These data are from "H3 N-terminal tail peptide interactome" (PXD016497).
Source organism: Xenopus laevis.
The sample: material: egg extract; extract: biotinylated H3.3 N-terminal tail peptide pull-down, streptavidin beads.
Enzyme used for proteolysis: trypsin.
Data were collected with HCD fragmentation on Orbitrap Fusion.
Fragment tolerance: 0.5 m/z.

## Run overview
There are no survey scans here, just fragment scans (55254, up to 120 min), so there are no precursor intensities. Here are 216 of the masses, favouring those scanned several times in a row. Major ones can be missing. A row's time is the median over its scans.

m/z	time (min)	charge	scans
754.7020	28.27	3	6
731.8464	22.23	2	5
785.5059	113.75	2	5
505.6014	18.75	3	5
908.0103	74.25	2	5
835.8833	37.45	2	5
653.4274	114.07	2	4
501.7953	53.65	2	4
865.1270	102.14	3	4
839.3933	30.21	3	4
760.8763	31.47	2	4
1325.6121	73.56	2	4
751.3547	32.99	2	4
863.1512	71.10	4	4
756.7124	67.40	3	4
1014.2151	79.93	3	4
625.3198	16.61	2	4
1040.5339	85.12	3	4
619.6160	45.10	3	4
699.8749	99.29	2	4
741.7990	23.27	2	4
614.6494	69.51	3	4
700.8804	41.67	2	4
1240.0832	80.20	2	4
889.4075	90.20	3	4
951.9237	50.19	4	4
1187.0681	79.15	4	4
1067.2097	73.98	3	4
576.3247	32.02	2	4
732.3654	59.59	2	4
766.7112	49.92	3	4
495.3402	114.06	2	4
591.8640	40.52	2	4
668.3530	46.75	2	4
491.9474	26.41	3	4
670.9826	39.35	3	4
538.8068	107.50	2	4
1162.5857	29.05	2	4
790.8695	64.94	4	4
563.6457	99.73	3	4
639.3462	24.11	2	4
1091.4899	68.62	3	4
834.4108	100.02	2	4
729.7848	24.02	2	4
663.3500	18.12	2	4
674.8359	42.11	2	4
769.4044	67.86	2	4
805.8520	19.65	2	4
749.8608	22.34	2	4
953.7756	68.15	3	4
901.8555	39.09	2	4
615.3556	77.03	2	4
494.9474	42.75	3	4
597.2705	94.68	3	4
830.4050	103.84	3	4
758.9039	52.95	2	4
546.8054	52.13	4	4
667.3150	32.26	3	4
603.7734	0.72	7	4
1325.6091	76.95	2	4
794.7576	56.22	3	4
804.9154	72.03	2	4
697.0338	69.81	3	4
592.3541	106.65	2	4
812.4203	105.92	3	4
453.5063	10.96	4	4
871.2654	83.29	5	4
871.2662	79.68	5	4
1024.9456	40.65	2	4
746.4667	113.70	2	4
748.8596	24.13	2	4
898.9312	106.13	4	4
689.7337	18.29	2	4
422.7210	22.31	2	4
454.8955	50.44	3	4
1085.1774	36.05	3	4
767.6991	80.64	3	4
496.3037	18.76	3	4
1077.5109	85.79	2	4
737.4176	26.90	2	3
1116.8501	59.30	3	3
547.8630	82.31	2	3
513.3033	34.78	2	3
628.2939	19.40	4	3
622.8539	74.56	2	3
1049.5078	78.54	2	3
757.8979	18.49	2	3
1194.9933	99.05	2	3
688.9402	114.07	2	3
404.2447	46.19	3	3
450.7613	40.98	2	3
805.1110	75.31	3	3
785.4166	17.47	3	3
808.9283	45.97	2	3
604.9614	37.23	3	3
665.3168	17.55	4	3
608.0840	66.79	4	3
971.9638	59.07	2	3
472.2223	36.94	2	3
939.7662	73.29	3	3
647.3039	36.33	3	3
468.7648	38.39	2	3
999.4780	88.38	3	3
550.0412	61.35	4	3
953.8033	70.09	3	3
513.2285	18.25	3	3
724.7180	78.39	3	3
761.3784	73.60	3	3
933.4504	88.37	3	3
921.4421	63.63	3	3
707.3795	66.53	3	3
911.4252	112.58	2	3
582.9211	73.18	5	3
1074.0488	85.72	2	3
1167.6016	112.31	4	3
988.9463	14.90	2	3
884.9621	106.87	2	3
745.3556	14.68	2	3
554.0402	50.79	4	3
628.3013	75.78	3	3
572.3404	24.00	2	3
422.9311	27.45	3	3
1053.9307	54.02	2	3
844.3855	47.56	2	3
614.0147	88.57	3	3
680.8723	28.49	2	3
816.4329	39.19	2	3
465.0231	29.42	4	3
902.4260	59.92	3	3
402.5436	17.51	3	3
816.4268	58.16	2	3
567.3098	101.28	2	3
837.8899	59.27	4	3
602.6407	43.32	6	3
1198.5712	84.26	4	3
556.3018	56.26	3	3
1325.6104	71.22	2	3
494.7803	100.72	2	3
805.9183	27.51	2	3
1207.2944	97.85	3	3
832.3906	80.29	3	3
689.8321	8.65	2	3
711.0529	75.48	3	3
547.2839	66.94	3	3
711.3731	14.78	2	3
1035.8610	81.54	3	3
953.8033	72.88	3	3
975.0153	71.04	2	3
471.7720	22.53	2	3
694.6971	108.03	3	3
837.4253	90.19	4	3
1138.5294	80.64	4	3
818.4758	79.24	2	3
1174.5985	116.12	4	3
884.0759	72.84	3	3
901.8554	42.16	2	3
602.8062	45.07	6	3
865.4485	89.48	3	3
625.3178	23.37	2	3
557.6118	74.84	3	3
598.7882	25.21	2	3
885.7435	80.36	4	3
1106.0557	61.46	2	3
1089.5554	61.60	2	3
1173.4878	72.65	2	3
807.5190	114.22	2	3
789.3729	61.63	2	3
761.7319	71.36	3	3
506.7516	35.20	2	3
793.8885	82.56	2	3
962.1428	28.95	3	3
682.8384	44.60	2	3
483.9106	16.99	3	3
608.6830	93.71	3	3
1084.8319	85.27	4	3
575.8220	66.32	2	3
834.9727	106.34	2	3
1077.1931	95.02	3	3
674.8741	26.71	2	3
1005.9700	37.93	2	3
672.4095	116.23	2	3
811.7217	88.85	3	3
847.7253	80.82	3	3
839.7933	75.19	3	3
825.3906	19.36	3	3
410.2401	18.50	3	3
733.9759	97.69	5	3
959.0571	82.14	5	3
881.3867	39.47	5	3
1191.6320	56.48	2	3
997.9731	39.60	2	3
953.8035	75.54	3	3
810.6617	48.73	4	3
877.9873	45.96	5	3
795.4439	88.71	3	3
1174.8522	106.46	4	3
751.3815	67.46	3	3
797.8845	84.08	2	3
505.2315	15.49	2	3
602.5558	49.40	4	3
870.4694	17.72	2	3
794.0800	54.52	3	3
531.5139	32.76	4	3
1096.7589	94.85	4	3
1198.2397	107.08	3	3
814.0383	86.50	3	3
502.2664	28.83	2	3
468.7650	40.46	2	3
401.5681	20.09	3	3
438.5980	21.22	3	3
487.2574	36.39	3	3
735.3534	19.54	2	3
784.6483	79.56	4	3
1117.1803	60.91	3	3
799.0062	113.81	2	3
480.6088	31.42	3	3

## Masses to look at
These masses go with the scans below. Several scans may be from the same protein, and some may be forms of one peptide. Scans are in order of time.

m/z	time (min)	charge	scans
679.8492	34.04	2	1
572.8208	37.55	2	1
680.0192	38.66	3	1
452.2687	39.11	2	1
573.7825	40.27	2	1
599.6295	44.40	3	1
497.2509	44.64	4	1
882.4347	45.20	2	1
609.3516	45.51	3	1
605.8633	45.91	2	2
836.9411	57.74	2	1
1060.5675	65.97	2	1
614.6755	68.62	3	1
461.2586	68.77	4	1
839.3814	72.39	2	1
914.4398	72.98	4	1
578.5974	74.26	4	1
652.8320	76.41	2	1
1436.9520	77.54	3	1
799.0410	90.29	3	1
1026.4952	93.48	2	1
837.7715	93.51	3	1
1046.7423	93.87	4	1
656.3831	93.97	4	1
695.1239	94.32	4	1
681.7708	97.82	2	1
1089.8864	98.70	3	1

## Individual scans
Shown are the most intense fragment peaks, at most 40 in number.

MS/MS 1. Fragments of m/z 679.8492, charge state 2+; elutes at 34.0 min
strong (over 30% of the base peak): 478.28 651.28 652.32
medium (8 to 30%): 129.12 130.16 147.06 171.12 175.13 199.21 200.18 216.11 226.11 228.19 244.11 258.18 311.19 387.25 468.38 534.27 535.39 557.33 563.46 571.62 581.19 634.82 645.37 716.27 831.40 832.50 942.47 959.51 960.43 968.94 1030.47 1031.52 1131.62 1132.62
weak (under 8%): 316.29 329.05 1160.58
Identified fragments: {"175.13": "y1 +R", "387.25": "y3 +VI", "645.37": "y5 +EE", "716.27": "y6 +A", "831.40": "y7 +D", "959.51": "y8 +Q", "1030.47": "y9 +A", "1131.62": "y10 +T", "228.19": "b2 +LN", "329.05": "b3 +T", "942.47": "y8-NH3", "557.33": "y10-H2O(2+)", "311.19": "b3-H2O", "200.18": "a2", "832.50": "y7 M+1", "960.43": "y8 M+1", "1132.62": "y10 M+1"}
Best hit: LNTAQDAEEVIR
ID confidence: secure, 99%
Protein: Ran GTPase-activating protein 1 (rangap1.L, Q7ZY43)

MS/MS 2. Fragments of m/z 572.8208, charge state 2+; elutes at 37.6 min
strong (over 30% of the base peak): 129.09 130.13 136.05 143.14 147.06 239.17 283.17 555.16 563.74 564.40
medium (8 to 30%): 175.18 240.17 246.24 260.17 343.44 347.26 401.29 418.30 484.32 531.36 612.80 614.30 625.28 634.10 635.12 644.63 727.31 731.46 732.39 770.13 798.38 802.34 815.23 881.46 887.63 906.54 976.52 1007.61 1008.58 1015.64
Identified fragments: {"147.06": "y1 +K", "246.24": "y2 +V", "347.26": "y3 +T", "418.30": "y4 +A", "531.36": "y5 +L", "906.54": "y8 +DFI", "1007.61": "y9 +T", "239.17": "b2 +HT", "614.30": "b5 +DFI", "727.31": "b6 +L", "798.38": "b7 +A", "129.09": "y1-H2O", "401.29": "y4-NH3", "881.46": "b8-H2O", "563.74": "precursor-H2O(2+)"}
Best hit: HTDFILATVK
ID confidence: secure, 99%
Protein: Isoleucine--tRNA ligase, cytoplasmic (iars1.S, Q6P284)

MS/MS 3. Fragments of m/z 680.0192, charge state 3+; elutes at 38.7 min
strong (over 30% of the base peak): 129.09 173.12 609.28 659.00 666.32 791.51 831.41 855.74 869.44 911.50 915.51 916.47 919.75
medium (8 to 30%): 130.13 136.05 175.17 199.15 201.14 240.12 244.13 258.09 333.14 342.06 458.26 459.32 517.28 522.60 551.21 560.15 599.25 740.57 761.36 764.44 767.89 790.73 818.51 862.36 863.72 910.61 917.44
Identified fragments: {"175.17": "y1 +R", "517.28": "y5", "818.51": "y8 +SLT", "915.51": "y9 +P", "522.60": "y10(2+) +K", "659.00": "y13(2+) +GSE", "740.57": "y14(2+) +Y", "855.74": "y16(2+) +ET", "919.75": "y17(2+) +Q", "201.14": "b2 +SL", "910.61": "y17-H2O(2+)", "831.41": "b16-H2O(2+)", "173.12": "a2", "458.26": "b4 or y9(2+)", "761.36": "b14(2+) or b7-H2O", "136.05": "imm. Y", "916.47": "y9 M+1"}
Best hit: SLQETYGSEKPSLTSAALR
ID confidence: secure, 99%
Protein: NADP-dependent oxidoreductase domain-containing protein (XELAEV_18036416mg, A0A974CHC7)

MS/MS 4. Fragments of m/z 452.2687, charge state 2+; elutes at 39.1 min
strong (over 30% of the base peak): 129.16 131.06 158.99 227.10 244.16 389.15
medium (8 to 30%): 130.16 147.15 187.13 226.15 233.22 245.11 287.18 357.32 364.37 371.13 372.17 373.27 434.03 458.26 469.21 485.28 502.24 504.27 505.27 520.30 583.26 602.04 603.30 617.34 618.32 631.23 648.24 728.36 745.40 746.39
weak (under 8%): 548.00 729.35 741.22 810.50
Identified fragments: {"147.15": "y1 +K", "244.16": "y2 +P", "357.32": "y3 +L", "504.27": "y4 +F", "617.34": "y5 +L", "745.40": "y6 +Q", "373.27": "y6(2+)", "158.99": "b2 +SA", "287.18": "b3 +Q", "129.16": "y1-H2O", "226.15": "y2-H2O", "227.10": "y2-NH3", "728.36": "y6-NH3", "131.06": "a2"}
Best hit: SAQLFLPK
ID confidence: secure, 99%
Protein: Band 4.1-like protein 2 isoform X1 (epb41l2.L, A0A8J1KNI1)

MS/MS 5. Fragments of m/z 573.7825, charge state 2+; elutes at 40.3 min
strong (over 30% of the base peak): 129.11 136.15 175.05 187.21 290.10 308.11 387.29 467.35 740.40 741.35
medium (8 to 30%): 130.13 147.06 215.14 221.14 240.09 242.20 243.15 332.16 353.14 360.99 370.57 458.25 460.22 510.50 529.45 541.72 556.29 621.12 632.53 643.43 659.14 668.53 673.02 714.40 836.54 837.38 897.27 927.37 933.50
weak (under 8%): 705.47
Identified fragments: {"175.05": "y1 +R", "556.29": "y4 +FYA", "643.43": "y5 +S", "740.40": "y6 +P", "221.14": "b2 +YG", "308.11": "b3 +S", "290.10": "b3-H2O", "741.35": "y6 M+1"}
Best hit: YGSVPSFYAR
ID confidence: secure, 99%
Protein: N-acetylgalactosamine kinase (galk2.L, Q7ZXI6)

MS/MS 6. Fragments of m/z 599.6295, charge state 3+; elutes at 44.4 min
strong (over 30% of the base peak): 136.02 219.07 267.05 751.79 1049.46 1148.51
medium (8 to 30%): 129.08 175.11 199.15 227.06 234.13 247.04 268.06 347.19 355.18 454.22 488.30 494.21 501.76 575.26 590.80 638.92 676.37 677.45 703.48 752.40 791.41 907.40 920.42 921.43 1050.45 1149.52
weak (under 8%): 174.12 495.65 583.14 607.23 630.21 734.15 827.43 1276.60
Identified fragments: {"175.11": "y1 +R", "488.30": "y4 +SIL", "575.26": "y5 +S", "676.37": "y6 +T", "791.41": "y7 +D", "920.42": "y8 +E", "1049.46": "y9 +E", "1148.51": "y10 +V", "1276.60": "y11 +K", "638.92": "y11(2+)", "703.48": "y12(2+) +E", "751.79": "y13(2+) +P", "501.76": "y13(3+)", "267.05": "a2", "136.02": "imm. Y", "677.45": "y6 M+1", "921.43": "y8 M+1", "1050.45": "y9 M+1", "1149.52": "y10 M+1"}
Best hit: YMPEKVEEDTSSILR
ID confidence: secure, 99%
Protein: Propionyl-CoA carboxylase alpha chain, mitochondrial (pcca.L, A0A1L8HH71)

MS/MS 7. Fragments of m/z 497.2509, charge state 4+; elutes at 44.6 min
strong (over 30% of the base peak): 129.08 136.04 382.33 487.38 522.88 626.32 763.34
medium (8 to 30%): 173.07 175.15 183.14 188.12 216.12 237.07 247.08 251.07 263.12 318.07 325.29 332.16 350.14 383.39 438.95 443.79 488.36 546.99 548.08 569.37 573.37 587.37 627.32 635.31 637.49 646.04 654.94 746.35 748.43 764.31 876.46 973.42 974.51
Identified fragments: {"175.15": "y1 +R", "569.37": "y5", "626.32": "y6 +G", "763.34": "y7 +H", "382.33": "y7(2+)", "876.46": "y8 +L", "438.95": "y8(2+)", "973.42": "y9 +P", "487.38": "y9(2+)", "325.29": "y9(3+)", "522.88": "y10(2+) +A", "573.37": "y11(2+) +T", "654.94": "y12(2+) +Y", "216.12": "b2 +NT", "546.99": "b10-H2O(2+)", "188.12": "a2", "136.04": "imm. Y", "627.32": "y6 M+1"}
Best hit: NTFDSIYTAPLHGGLHSR
ID confidence: secure, 99%
Protein: TRAF-type zinc finger domain-containing protein 1 (trafd1.L, A0A1L8I1A6)

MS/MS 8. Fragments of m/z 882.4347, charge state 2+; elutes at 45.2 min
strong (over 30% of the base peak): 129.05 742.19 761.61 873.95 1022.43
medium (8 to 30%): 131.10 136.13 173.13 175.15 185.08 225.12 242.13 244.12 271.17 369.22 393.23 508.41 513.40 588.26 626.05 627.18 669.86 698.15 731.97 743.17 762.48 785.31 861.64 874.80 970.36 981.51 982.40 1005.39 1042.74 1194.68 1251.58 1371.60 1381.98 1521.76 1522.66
Identified fragments: {"175.15": "y1 +R", "393.23": "y3 +AF", "1022.43": "y10", "1251.58": "y12 +ND", "271.17": "b2 +NR", "513.40": "b4 +LE", "627.18": "b5 +N", "742.19": "b6 +D", "1371.60": "b13", "1005.39": "y10-NH3", "743.17": "b6 M+1"}
Best hit: NRLENDGATALSEAFR
ID confidence: probable, 90%
Protein: Ran GTPase-activating protein 1 (rangap1.L, Q7ZY43)

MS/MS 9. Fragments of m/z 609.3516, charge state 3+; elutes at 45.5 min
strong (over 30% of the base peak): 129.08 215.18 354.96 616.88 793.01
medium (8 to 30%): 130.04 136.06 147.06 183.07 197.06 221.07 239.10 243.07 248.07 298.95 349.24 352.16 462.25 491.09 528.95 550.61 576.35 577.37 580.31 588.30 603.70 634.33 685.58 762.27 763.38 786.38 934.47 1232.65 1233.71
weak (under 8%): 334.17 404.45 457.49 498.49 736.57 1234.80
Identified fragments: {"147.06": "y1 +K", "248.07": "y2 +T", "349.24": "y3 +T", "462.25": "y4 +I", "577.37": "y5 +D", "634.33": "y6 +G", "762.27": "y7 +K", "1232.65": "y11", "616.88": "y11(2+)", "685.58": "y12(2+) +H", "457.49": "y12(3+)", "491.09": "y13(3+) +T", "528.95": "y14(3+) +I", "243.07": "b2 +EI", "129.08": "y1-H2O", "576.35": "b5-H2O", "786.38": "b7-H2O", "215.18": "a2", "588.30": "b10-NH3(2+) or b10-H2O(2+)"}
Best hit: EIITHPLFIKGDITTK
ID confidence: secure, 99%
Protein: Propionyl-CoA carboxylase alpha chain, mitochondrial (pcca.L, A0A1L8HH71)

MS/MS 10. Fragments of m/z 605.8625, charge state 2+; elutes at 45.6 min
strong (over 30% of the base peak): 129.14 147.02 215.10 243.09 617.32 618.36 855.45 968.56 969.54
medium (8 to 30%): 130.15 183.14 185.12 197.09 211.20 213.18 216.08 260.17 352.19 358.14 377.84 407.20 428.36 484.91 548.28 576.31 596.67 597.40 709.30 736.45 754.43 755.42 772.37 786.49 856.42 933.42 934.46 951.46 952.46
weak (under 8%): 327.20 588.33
Compared with scan 9, this peptide measures about 615.32 Da lighter. The peaks in common include scan 9's b2 and y1. Shifted by that mass, divided by the ion's charge: scan 9's y11 to 617.32 (y5 here), y12(2+) to 377.84 (y6(2+) here).
Identified fragments: {"147.02": "y1 +K", "260.17": "y2 +I", "407.20": "y3 +F", "617.32": "y5 +PL", "754.43": "y6 +H", "377.84": "y6(2+)", "855.45": "y7 +T", "428.36": "y7(2+)", "968.56": "y8 +I", "484.91": "y8(2+)", "243.09": "b2 +EI", "951.46": "b8", "129.14": "y1-H2O", "736.45": "y6-H2O", "576.31": "b5-H2O", "786.49": "b7-H2O", "933.42": "b8-H2O", "215.10": "a2", "596.67": "precursor-H2O(2+)", "618.36": "y5 M+1", "856.42": "y7 M+1", "952.46": "b8 M+1"}
Best hit: EIITHPLFIK
ID confidence: secure, 99%
Protein: Propionyl-CoA carboxylase alpha chain, mitochondrial (pcca.L, A0A1L8HH71)

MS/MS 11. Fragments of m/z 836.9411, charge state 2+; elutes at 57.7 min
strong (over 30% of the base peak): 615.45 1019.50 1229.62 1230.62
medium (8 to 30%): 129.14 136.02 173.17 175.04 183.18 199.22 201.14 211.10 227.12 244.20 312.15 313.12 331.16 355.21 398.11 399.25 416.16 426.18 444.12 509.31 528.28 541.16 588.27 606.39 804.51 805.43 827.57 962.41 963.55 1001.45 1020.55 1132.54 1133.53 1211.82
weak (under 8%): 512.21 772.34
Identified fragments: {"588.27": "y5", "804.51": "y7 +TD", "962.41": "y9 +GT", "1019.50": "y10 +G", "1132.54": "y11 +I", "1229.62": "y12 +P", "615.45": "y12(2+)", "201.14": "b2 +SL", "444.12": "b5 +DGA", "541.16": "b6 +P", "129.14": "y1-H2O", "1001.45": "y10-H2O", "606.39": "y12-H2O(2+)", "183.18": "b2-H2O", "426.18": "b5-H2O", "173.17": "a2", "416.16": "a5", "355.21": "y3-H2O or b4-H2O", "1020.55": "y10 M+1", "1133.53": "y11 M+1", "1230.62": "y12 M+1"}
Best hit: SLDGAPIGGTTDQSLLK
ID confidence: probable, 90%
Protein: Band 4.1-like protein 2 isoform X1 (epb41l2.L, A0A8J1KNI1)

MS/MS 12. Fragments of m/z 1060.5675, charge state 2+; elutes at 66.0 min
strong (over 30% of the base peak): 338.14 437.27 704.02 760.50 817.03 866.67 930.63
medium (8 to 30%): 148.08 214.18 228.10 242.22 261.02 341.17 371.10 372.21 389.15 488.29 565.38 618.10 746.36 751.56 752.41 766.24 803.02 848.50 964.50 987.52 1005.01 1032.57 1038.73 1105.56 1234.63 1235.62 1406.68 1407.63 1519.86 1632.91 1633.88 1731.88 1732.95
Identified fragments: {"148.08": "y1 +E", "261.02": "y2 +L", "389.15": "y3 +Q", "488.29": "y4 +V", "338.14": "b3 +SLH", "437.27": "b4 +V", "565.38": "b5 +K", "848.50": "b8 +PGE", "1105.56": "b11 +TVG", "1234.63": "b12 +E", "618.10": "b12(2+)", "1406.68": "b14 +GD", "704.02": "b14(2+)", "1519.86": "b15 +L", "760.50": "b15(2+)", "1632.91": "b16 +L", "817.03": "b16(2+)", "1731.88": "b17 +V", "866.67": "b17(2+)", "930.63": "b18(2+) +Q", "1407.63": "b14 M+1", "1633.88": "b16 M+1", "1732.95": "b17 M+1"}
Best hit: SLHVKPGETVGEGDLLVQLE
ID confidence: secure, 99%
Protein: Propionyl-CoA carboxylase alpha chain, mitochondrial (pcca.L, A0A1L8HH71)

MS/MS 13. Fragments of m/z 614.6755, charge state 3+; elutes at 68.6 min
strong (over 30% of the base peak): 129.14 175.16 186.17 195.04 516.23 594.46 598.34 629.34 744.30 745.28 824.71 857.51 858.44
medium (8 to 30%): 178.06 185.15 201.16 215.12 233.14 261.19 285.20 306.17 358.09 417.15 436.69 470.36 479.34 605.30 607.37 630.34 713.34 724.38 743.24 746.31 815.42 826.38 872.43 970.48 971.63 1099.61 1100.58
Identified fragments: {"175.16": "y1 +R", "417.15": "y3 +LE", "516.23": "y4 +V", "629.34": "y5 +L", "744.30": "y6 +D", "857.51": "y7 +I", "970.48": "y8 +I", "1099.61": "y9 +E", "824.71": "y14(2+)", "195.04": "b2 +GH", "358.09": "b3 +Y", "743.24": "b7", "872.43": "b8 +E", "436.69": "b8(2+)", "607.37": "b11(2+) +IID", "713.34": "b13(2+) +LV", "605.30": "y10-H2O(2+)", "815.42": "y14-H2O(2+)", "598.34": "b11-H2O(2+)", "630.34": "y5 M+1", "745.28": "y6 M+1"}
Best hit: GHYTVGKEIIDLVLER
ID confidence: secure, 99%
Protein: Tubulin alpha chain (tuba5.L, A0A1L8HEI6)

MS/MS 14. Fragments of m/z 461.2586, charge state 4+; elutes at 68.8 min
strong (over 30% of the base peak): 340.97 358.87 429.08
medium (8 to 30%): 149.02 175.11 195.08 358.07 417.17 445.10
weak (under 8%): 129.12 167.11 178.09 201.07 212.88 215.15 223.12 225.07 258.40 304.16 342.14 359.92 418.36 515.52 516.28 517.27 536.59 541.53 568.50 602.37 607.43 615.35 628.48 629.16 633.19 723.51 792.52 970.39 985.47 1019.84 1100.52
The same neutral mass as scan 13, in a different charge state and at about the same time. The peaks in common include that scan's b2, b3, b11(2+), y1, y3 and y4.
Identified fragments: {"175.11": "y1 +R", "304.16": "y2 +E", "417.17": "y3 +L", "516.28": "y4 +V", "429.08": "y11(3+)", "195.08": "b2 +GH", "358.07": "b3 +Y", "615.35": "b6 +TVG", "985.47": "b9 +KEI", "607.43": "b11(2+) +ID", "167.11": "a2", "418.36": "y3 M+1", "517.27": "y4 M+1"}
Best hit: GHYTVGKEIIDLVLER
ID confidence: secure, 99%
Protein: Tubulin alpha chain (tuba5.L, A0A1L8HEI6)

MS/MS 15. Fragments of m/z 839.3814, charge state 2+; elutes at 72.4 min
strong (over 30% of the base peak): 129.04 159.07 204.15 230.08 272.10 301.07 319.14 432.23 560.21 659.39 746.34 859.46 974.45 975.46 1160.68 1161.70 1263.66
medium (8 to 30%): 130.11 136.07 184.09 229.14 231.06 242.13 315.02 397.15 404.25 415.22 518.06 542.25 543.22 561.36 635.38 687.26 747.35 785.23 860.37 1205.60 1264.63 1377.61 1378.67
Identified fragments: {"204.15": "y2 +GK", "319.14": "y3 +D", "432.23": "y4 +L", "560.21": "y5 +Q", "659.39": "y6 +V", "746.34": "y7 +S", "859.46": "y8 +L", "974.45": "y9 +D", "1160.68": "y10 +W", "1263.66": "y11 +C", "1377.61": "y12 +N", "230.08": "b2 +ND", "301.07": "b3 +A", "518.06": "b5 +NC", "129.04": "y1-H2O", "542.25": "y5-H2O", "543.22": "y5-NH3", "397.15": "b4-H2O", "687.26": "b6-NH3", "415.22": "b4 or y4-NH3", "159.07": "imm. W", "561.36": "y5 M+1", "747.35": "y7 M+1", "860.37": "y8 M+1", "975.46": "y9 M+1", "1161.70": "y10 M+1", "1264.63": "y11 M+1"}
Best hit: NDANCWDLSVQLDGK
ID confidence: secure, 99%
Protein: Propionyl-CoA carboxylase alpha chain, mitochondrial (pcca.L, A0A1L8HH71)

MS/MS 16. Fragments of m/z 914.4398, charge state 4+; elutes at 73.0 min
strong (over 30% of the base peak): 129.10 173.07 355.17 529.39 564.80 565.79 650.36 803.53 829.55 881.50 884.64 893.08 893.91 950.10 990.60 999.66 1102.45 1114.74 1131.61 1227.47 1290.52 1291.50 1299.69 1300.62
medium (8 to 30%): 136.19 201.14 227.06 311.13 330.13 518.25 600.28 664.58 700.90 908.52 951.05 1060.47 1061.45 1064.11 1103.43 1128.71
Identified fragments: {"518.25": "y4", "803.53": "y7 +LGD", "1060.47": "y10 +AAD", "1131.61": "y11 +A", "1299.69": "y13 +PA", "650.36": "y13(2+)", "950.10": "y18(2+)", "1064.11": "y20(2+) +EV", "1114.74": "y21(2+) +T", "201.14": "b2 +AE", "1128.71": "b10", "564.80": "b10(2+)", "1227.47": "b22(2+)", "173.07": "a2", "829.55": "b15(2+) or y16(2+)", "990.60": "b18-H2O(2+) or y19-H2O(2+)", "136.19": "imm. Y", "1300.62": "y13 M+1"}
Best hit: AEPEKPPSYEEAVTEVLQDQDPAAAADLGDSKQR
ID confidence: probable, 90%
Protein: Reticulon (XELAEV_18026089mg, A0A974HII8)

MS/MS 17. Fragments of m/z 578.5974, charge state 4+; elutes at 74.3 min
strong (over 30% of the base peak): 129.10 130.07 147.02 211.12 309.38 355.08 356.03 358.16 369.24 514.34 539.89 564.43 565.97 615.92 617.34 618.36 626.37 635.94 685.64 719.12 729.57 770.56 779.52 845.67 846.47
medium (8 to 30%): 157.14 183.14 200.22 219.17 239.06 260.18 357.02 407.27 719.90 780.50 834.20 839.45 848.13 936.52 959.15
Compared with scan 10, this peptide measures about 1100.65 Da heavier. The peaks in common include that scan's y1, y2, y3 and y5.
Identified fragments: {"147.02": "y1 +K", "260.18": "y2 +I", "407.27": "y3 +F", "617.34": "y5 +PL", "309.38": "y5(2+)", "845.67": "y14(2+)", "959.15": "y16(2+) +NI", "685.64": "y17(3+) +H", "157.14": "b2 +GV", "615.92": "b11(2+)", "779.52": "b14(2+) +IIT", "848.13": "b15(2+) +H", "565.97": "b15(3+)", "635.94": "b17(3+) +PL", "129.10": "a2 or y1-H2O", "719.12": "b7 or y18(3+)", "839.45": "b15-NH3(2+) or b15-H2O(2+)", "618.36": "y5 M+1"}
Best hit: GVTHNIPLLREIITHPLFIK
ID confidence: secure, 99%
Protein: Propionyl-CoA carboxylase alpha chain, mitochondrial (pcca.L, A0A1L8HH71)

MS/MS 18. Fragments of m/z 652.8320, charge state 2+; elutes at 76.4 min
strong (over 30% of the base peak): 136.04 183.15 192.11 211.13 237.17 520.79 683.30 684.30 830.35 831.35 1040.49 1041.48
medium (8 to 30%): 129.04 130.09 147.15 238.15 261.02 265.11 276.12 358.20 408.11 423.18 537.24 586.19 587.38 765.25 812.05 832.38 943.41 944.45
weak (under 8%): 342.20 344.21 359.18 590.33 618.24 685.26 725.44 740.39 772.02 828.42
Identified fragments: {"147.15": "y1 +K", "276.12": "y2 +E", "423.18": "y3 +F", "586.19": "y4 +Y", "683.30": "y5 +P", "342.20": "y5(2+)", "830.35": "y6 +F", "943.41": "y7 +L", "1040.49": "y8 +P", "520.79": "y8(2+)", "265.11": "b2 +YT", "129.04": "y1-H2O", "344.21": "b3-H2O", "237.17": "a2", "684.30": "y5 M+1", "831.35": "y6 M+1", "944.45": "y7 M+1", "1041.48": "y8 M+1"}
Best hit: YTPLFPYFEK
ID confidence: secure, 99%
Protein: Isoleucine--tRNA ligase, cytoplasmic (iars1.S, Q6P284)

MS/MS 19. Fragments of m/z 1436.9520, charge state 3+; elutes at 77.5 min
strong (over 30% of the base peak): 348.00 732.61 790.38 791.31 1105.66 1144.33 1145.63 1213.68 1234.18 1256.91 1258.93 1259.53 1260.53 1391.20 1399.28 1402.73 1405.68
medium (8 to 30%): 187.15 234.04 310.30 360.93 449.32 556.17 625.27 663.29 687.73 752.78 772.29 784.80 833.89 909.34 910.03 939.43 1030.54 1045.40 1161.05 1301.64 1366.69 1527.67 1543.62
Identified fragments: {"234.04": "y2 +SK", "348.00": "y3 +N", "449.32": "y4 +T", "790.38": "y7 +PPF", "556.17": "b5", "1045.40": "b9", "1144.33": "b10 +V", "1259.53": "b11 +D", "909.34": "b16(2+)", "1399.28": "b25(2+)", "772.29": "y7-H2O", "784.80": "b14-H2O(2+)", "791.31": "y7 M+1", "1260.53": "b11 M+1"}
Best hit: HGVDFNPDYVDPTEETSSYPNYPTASDDYQNPPFTNSK
ID confidence: probable, 90%
Protein: Synaptogyrin (LOC108701016, A0A1L8ETQ3)

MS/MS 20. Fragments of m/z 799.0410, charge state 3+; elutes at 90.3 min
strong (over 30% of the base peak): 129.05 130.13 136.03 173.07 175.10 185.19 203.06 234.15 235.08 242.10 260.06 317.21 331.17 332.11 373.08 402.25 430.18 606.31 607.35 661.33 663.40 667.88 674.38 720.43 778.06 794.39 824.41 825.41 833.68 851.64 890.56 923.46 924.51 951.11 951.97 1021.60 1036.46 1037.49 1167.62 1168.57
Identified fragments: {"234.15": "y2 +SK", "606.31": "y5 +PFK", "833.68": "y7 +IN", "851.64": "y14(2+)", "203.06": "b2 +TT", "260.06": "b3 +G", "331.17": "b4 +A", "129.05": "y1-H2O", "175.10": "a2", "720.43": "y6 or y12(2+)", "136.03": "imm. Y", "607.35": "y5 M+1"}
Best hit: TTGAYSIDFDNFDDINPFKSK
ID confidence: probable, 90%
Protein: Transforming acidic coiled-coil-containing protein 3 (tacc3, Q9PTG8)

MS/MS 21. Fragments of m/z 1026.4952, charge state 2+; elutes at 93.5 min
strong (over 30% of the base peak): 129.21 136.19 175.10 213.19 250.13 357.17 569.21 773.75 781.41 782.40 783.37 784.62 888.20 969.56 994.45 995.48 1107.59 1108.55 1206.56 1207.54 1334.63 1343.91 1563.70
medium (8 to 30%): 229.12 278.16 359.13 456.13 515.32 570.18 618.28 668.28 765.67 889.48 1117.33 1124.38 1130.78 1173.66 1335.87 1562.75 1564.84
Identified fragments: {"175.10": "y1 +R", "359.13": "y3 +AL", "618.28": "y6 +GSD", "781.41": "y7 +Y", "994.45": "y9 +NV", "1107.59": "y10 +I", "1206.56": "y11 +V", "1334.63": "y12 +Q", "668.28": "y12(2+)", "1562.75": "y14 +PM", "888.20": "y16(2+) +PD", "969.56": "y17(2+) +Y", "278.16": "b2 +NY", "456.13": "y4-H2O", "357.17": "b3-H2O", "569.21": "b5-H2O", "250.13": "a2", "136.19": "imm. Y", "995.48": "y9 M+1", "1207.54": "y11 M+1"}
Best hit: NYPDPMQVINVYGSDALR
ID confidence: secure, 99%
Protein: Isoleucine--tRNA ligase, cytoplasmic (iars1.S, Q6P284)

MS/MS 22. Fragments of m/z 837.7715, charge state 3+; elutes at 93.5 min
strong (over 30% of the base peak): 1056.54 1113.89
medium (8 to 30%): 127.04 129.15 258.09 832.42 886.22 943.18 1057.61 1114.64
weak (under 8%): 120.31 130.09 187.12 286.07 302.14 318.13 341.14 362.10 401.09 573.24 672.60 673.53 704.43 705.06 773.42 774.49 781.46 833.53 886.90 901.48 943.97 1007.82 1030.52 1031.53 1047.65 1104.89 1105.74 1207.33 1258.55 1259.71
Identified fragments: {"704.43": "y6", "832.42": "y7 +Q", "886.22": "y15(2+)", "943.18": "y16(2+) +N", "1056.54": "y18(2+) +PE", "1113.89": "y19(2+) +D", "286.07": "b2 +VW", "401.09": "b3 +D", "258.09": "a2", "833.53": "y7 M+1"}
Best hit: VWDPENPLTDRQIDQFLVVAR
ID confidence: probable, 90%
Protein: Metastasis-associated protein MTA2 (XELAEV_18022251mg, A0A974D313)

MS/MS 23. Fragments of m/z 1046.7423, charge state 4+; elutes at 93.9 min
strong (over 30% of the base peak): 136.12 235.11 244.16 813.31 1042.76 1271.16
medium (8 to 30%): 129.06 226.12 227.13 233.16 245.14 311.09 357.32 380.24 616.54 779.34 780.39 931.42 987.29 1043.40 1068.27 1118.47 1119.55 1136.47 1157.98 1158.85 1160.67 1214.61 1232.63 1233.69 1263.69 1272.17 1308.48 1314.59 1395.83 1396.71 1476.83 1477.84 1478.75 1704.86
Identified fragments: no assignments
Best hit: no reliable match

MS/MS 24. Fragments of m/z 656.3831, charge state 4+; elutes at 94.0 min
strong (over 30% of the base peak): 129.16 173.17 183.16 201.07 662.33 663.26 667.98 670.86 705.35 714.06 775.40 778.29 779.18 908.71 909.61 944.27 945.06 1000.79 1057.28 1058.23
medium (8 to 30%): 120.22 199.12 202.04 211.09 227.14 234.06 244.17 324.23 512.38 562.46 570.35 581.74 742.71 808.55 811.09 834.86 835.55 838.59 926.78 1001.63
Identified fragments: {"670.86": "y12(2+)", "778.29": "y14(2+) +SK", "834.86": "y15(2+) +I", "908.71": "y16(2+) +F", "944.27": "y17(2+) +A", "1000.79": "y18(2+) +L", "1057.28": "y19(2+) +L", "705.35": "y19(3+)", "775.40": "y21(3+) +PI", "808.55": "y22(3+) +V", "201.07": "b2 +SL", "199.12": "b4(2+) +VP", "183.16": "b2-H2O", "173.17": "a2", "120.22": "imm. F"}
Best hit: SLVPILLAFISKPNRVLENNASAR
ID confidence: probable, 90%
Protein: Ran GTPase-activating protein 1 (rangap1.L, Q7ZY43)

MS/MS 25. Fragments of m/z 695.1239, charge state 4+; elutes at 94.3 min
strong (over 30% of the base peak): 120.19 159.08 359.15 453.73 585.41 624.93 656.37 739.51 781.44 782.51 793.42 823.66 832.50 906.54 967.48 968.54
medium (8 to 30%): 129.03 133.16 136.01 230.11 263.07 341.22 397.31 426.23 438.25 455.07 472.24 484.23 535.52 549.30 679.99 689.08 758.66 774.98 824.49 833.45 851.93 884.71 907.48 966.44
Identified fragments: {"359.15": "y3 +PSR", "472.24": "y4 +L", "585.41": "y5 +I", "656.37": "y6 +A", "793.42": "y7 +H", "397.31": "y7(2+)", "906.54": "y8 +L", "624.93": "y11(2+) +NDL", "689.08": "y12(2+) +Q", "739.51": "y13(2+) +T", "774.98": "y14(2+) +A", "832.50": "y15(2+) +D", "781.44": "b8", "967.48": "b9 +W", "484.23": "b9(2+)", "341.22": "y3-H2O", "679.99": "y12-H2O(2+)", "120.19": "imm. F", "159.08": "imm. W", "782.51": "b8 M+1", "907.48": "y8 M+1", "968.54": "b9 M+1"}
Best hit: KPLLNSGAWFDATQNDLLHAILPSR
ID confidence: secure, 99%
Protein: TRAF-type zinc finger domain-containing protein 1 (trafd1.L, A0A1L8I1A6)

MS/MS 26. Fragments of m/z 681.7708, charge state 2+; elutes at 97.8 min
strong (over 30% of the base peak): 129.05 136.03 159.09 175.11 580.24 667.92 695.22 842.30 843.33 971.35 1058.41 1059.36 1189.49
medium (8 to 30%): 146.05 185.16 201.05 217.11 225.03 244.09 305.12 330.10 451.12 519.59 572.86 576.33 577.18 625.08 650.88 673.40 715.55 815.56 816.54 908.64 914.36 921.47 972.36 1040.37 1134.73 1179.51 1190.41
Identified fragments: {"175.11": "y1 +R", "451.12": "y3 +FE", "580.24": "y4 +E", "695.22": "y5 +D", "842.30": "y6 +F", "971.35": "y7 +E", "1058.41": "y8 +S", "1189.49": "y9 +M", "305.12": "b2 +[Acetyl]-MM", "1040.37": "y8-H2O", "146.05": "a1", "972.36": "y7 M+1", "1190.41": "y9 M+1"}
Best hit: [Acetyl]-MMSEFDEFER
ID confidence: secure, 99%
Protein: Splicing factor U2AF subunit (u2af2.S, A0A1L8FGS2)

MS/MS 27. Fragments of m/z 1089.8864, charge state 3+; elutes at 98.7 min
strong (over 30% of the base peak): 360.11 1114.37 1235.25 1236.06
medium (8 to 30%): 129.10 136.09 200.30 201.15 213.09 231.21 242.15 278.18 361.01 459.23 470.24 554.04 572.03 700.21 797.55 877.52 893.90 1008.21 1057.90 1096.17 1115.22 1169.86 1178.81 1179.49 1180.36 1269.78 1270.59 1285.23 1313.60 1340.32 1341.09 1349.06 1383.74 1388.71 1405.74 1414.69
Identified fragments: {"1383.74": "y12", "1008.21": "y19(2+)", "1114.37": "y21(2+) +PD", "1178.81": "y22(2+) +E", "1235.25": "y23(2+) +I", "1349.06": "y25(2+) +QV", "360.11": "b3 +TEE", "459.23": "b4 +V", "700.21": "b6 +IQ", "129.10": "y1-H2O", "213.09": "b2-H2O"}
Best hit: TEEVIQVIEPDSSTVASVAHLEEITENVTK
ID confidence: probable, 90%
Protein: Band 4.1-like protein 2 isoform X1 (epb41l2.L, A0A8J1KNI1)

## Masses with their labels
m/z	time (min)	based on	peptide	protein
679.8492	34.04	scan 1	LNTAQDAEEVIR	rangap1.L
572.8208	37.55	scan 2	HTDFILATVK	iars1.S
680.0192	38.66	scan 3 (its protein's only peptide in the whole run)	SLQETYGSEKPSLTSAALR	NADP-dependent oxidoreductase domain-containing protein (A0A974CHC7) (rests on one peptide)
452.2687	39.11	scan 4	SAQLFLPK	epb41l2.L
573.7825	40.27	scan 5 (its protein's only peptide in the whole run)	YGSVPSFYAR	galk2.L (rests on one peptide)
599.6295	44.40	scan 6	YMPEKVEEDTSSILR	pcca.L
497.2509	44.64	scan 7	NTFDSIYTAPLHGGLHSR	trafd1.L
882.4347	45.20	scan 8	NRLENDGATALSEAFR	rangap1.L
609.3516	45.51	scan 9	EIITHPLFIKGDITTK	pcca.L
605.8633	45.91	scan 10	EIITHPLFIK	pcca.L
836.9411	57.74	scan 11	SLDGAPIGGTTDQSLLK	epb41l2.L
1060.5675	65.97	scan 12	SLHVKPGETVGEGDLLVQLE	pcca.L
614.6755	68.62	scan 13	GHYTVGKEIIDLVLER	tuba5.L
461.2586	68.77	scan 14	GHYTVGKEIIDLVLER	tuba5.L
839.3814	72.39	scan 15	NDANCWDLSVQLDGK	pcca.L
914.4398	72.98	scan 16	AEPEKPPSYEEAVTEVLQDQDPAAAADLGDSKQR	Reticulon (A0A974HII8)
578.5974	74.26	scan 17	GVTHNIPLLREIITHPLFIK	pcca.L
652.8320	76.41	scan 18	YTPLFPYFEK	iars1.S
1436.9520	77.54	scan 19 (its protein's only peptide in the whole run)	HGVDFNPDYVDPTEETSSYPNYPTASDDYQNPPFTNSK	Synaptogyrin (A0A1L8ETQ3) (rests on one peptide)
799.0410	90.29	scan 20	TTGAYSIDFDNFDDINPFKSK	tacc3
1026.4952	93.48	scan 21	NYPDPMQVINVYGSDALR	iars1.S
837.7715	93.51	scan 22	VWDPENPLTDRQIDQFLVVAR	Metastasis-associated protein MTA2 (A0A974D313)
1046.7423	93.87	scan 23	unknown	-
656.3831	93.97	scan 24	SLVPILLAFISKPNRVLENNASAR	rangap1.L
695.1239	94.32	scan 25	KPLLNSGAWFDATQNDLLHAILPSR	trafd1.L
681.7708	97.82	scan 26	[Acetyl]-MMSEFDEFER	u2af2.S
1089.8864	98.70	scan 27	TEEVIQVIEPDSSTVASVAHLEEITENVTK	epb41l2.L

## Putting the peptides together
- Scans 1, 8 and 24: 3 peptides of Ran GTPase-activating protein 1 (rangap1.L, Q7ZY43). These scans cover residues 32-43, 190-205 and 551-574 of its 584 residues.
- Scans 2, 18 and 21: 3 peptides of Isoleucine--tRNA ligase, cytoplasmic (iars1.S, Q6P284). These scans cover residues 289-298, 607-624 and 1029-1038 of its 1259 residues.
- Scans 4, 11 and 27: 3 peptides of Band 4.1-like protein 2 isoform X1 (epb41l2.L, A0A8J1KNI1). These scans cover residues 538-554, 587-594 and 989-1018 of its 1203 residues.
- Scans 6, 9, 10, 12, 15 and 17: 6 peptides of Propionyl-CoA carboxylase alpha chain, mitochondrial (pcca.L, A0A1L8HH71). These scans cover residues 473-498, 550-564, 645-659 and 705-724 of its 724 residues.
- Scans 7 and 25: 2 peptides of TRAF-type zinc finger domain-containing protein 1 (trafd1.L, A0A1L8I1A6). These scans cover residues 142-166 and 557-574 of its 606 residues.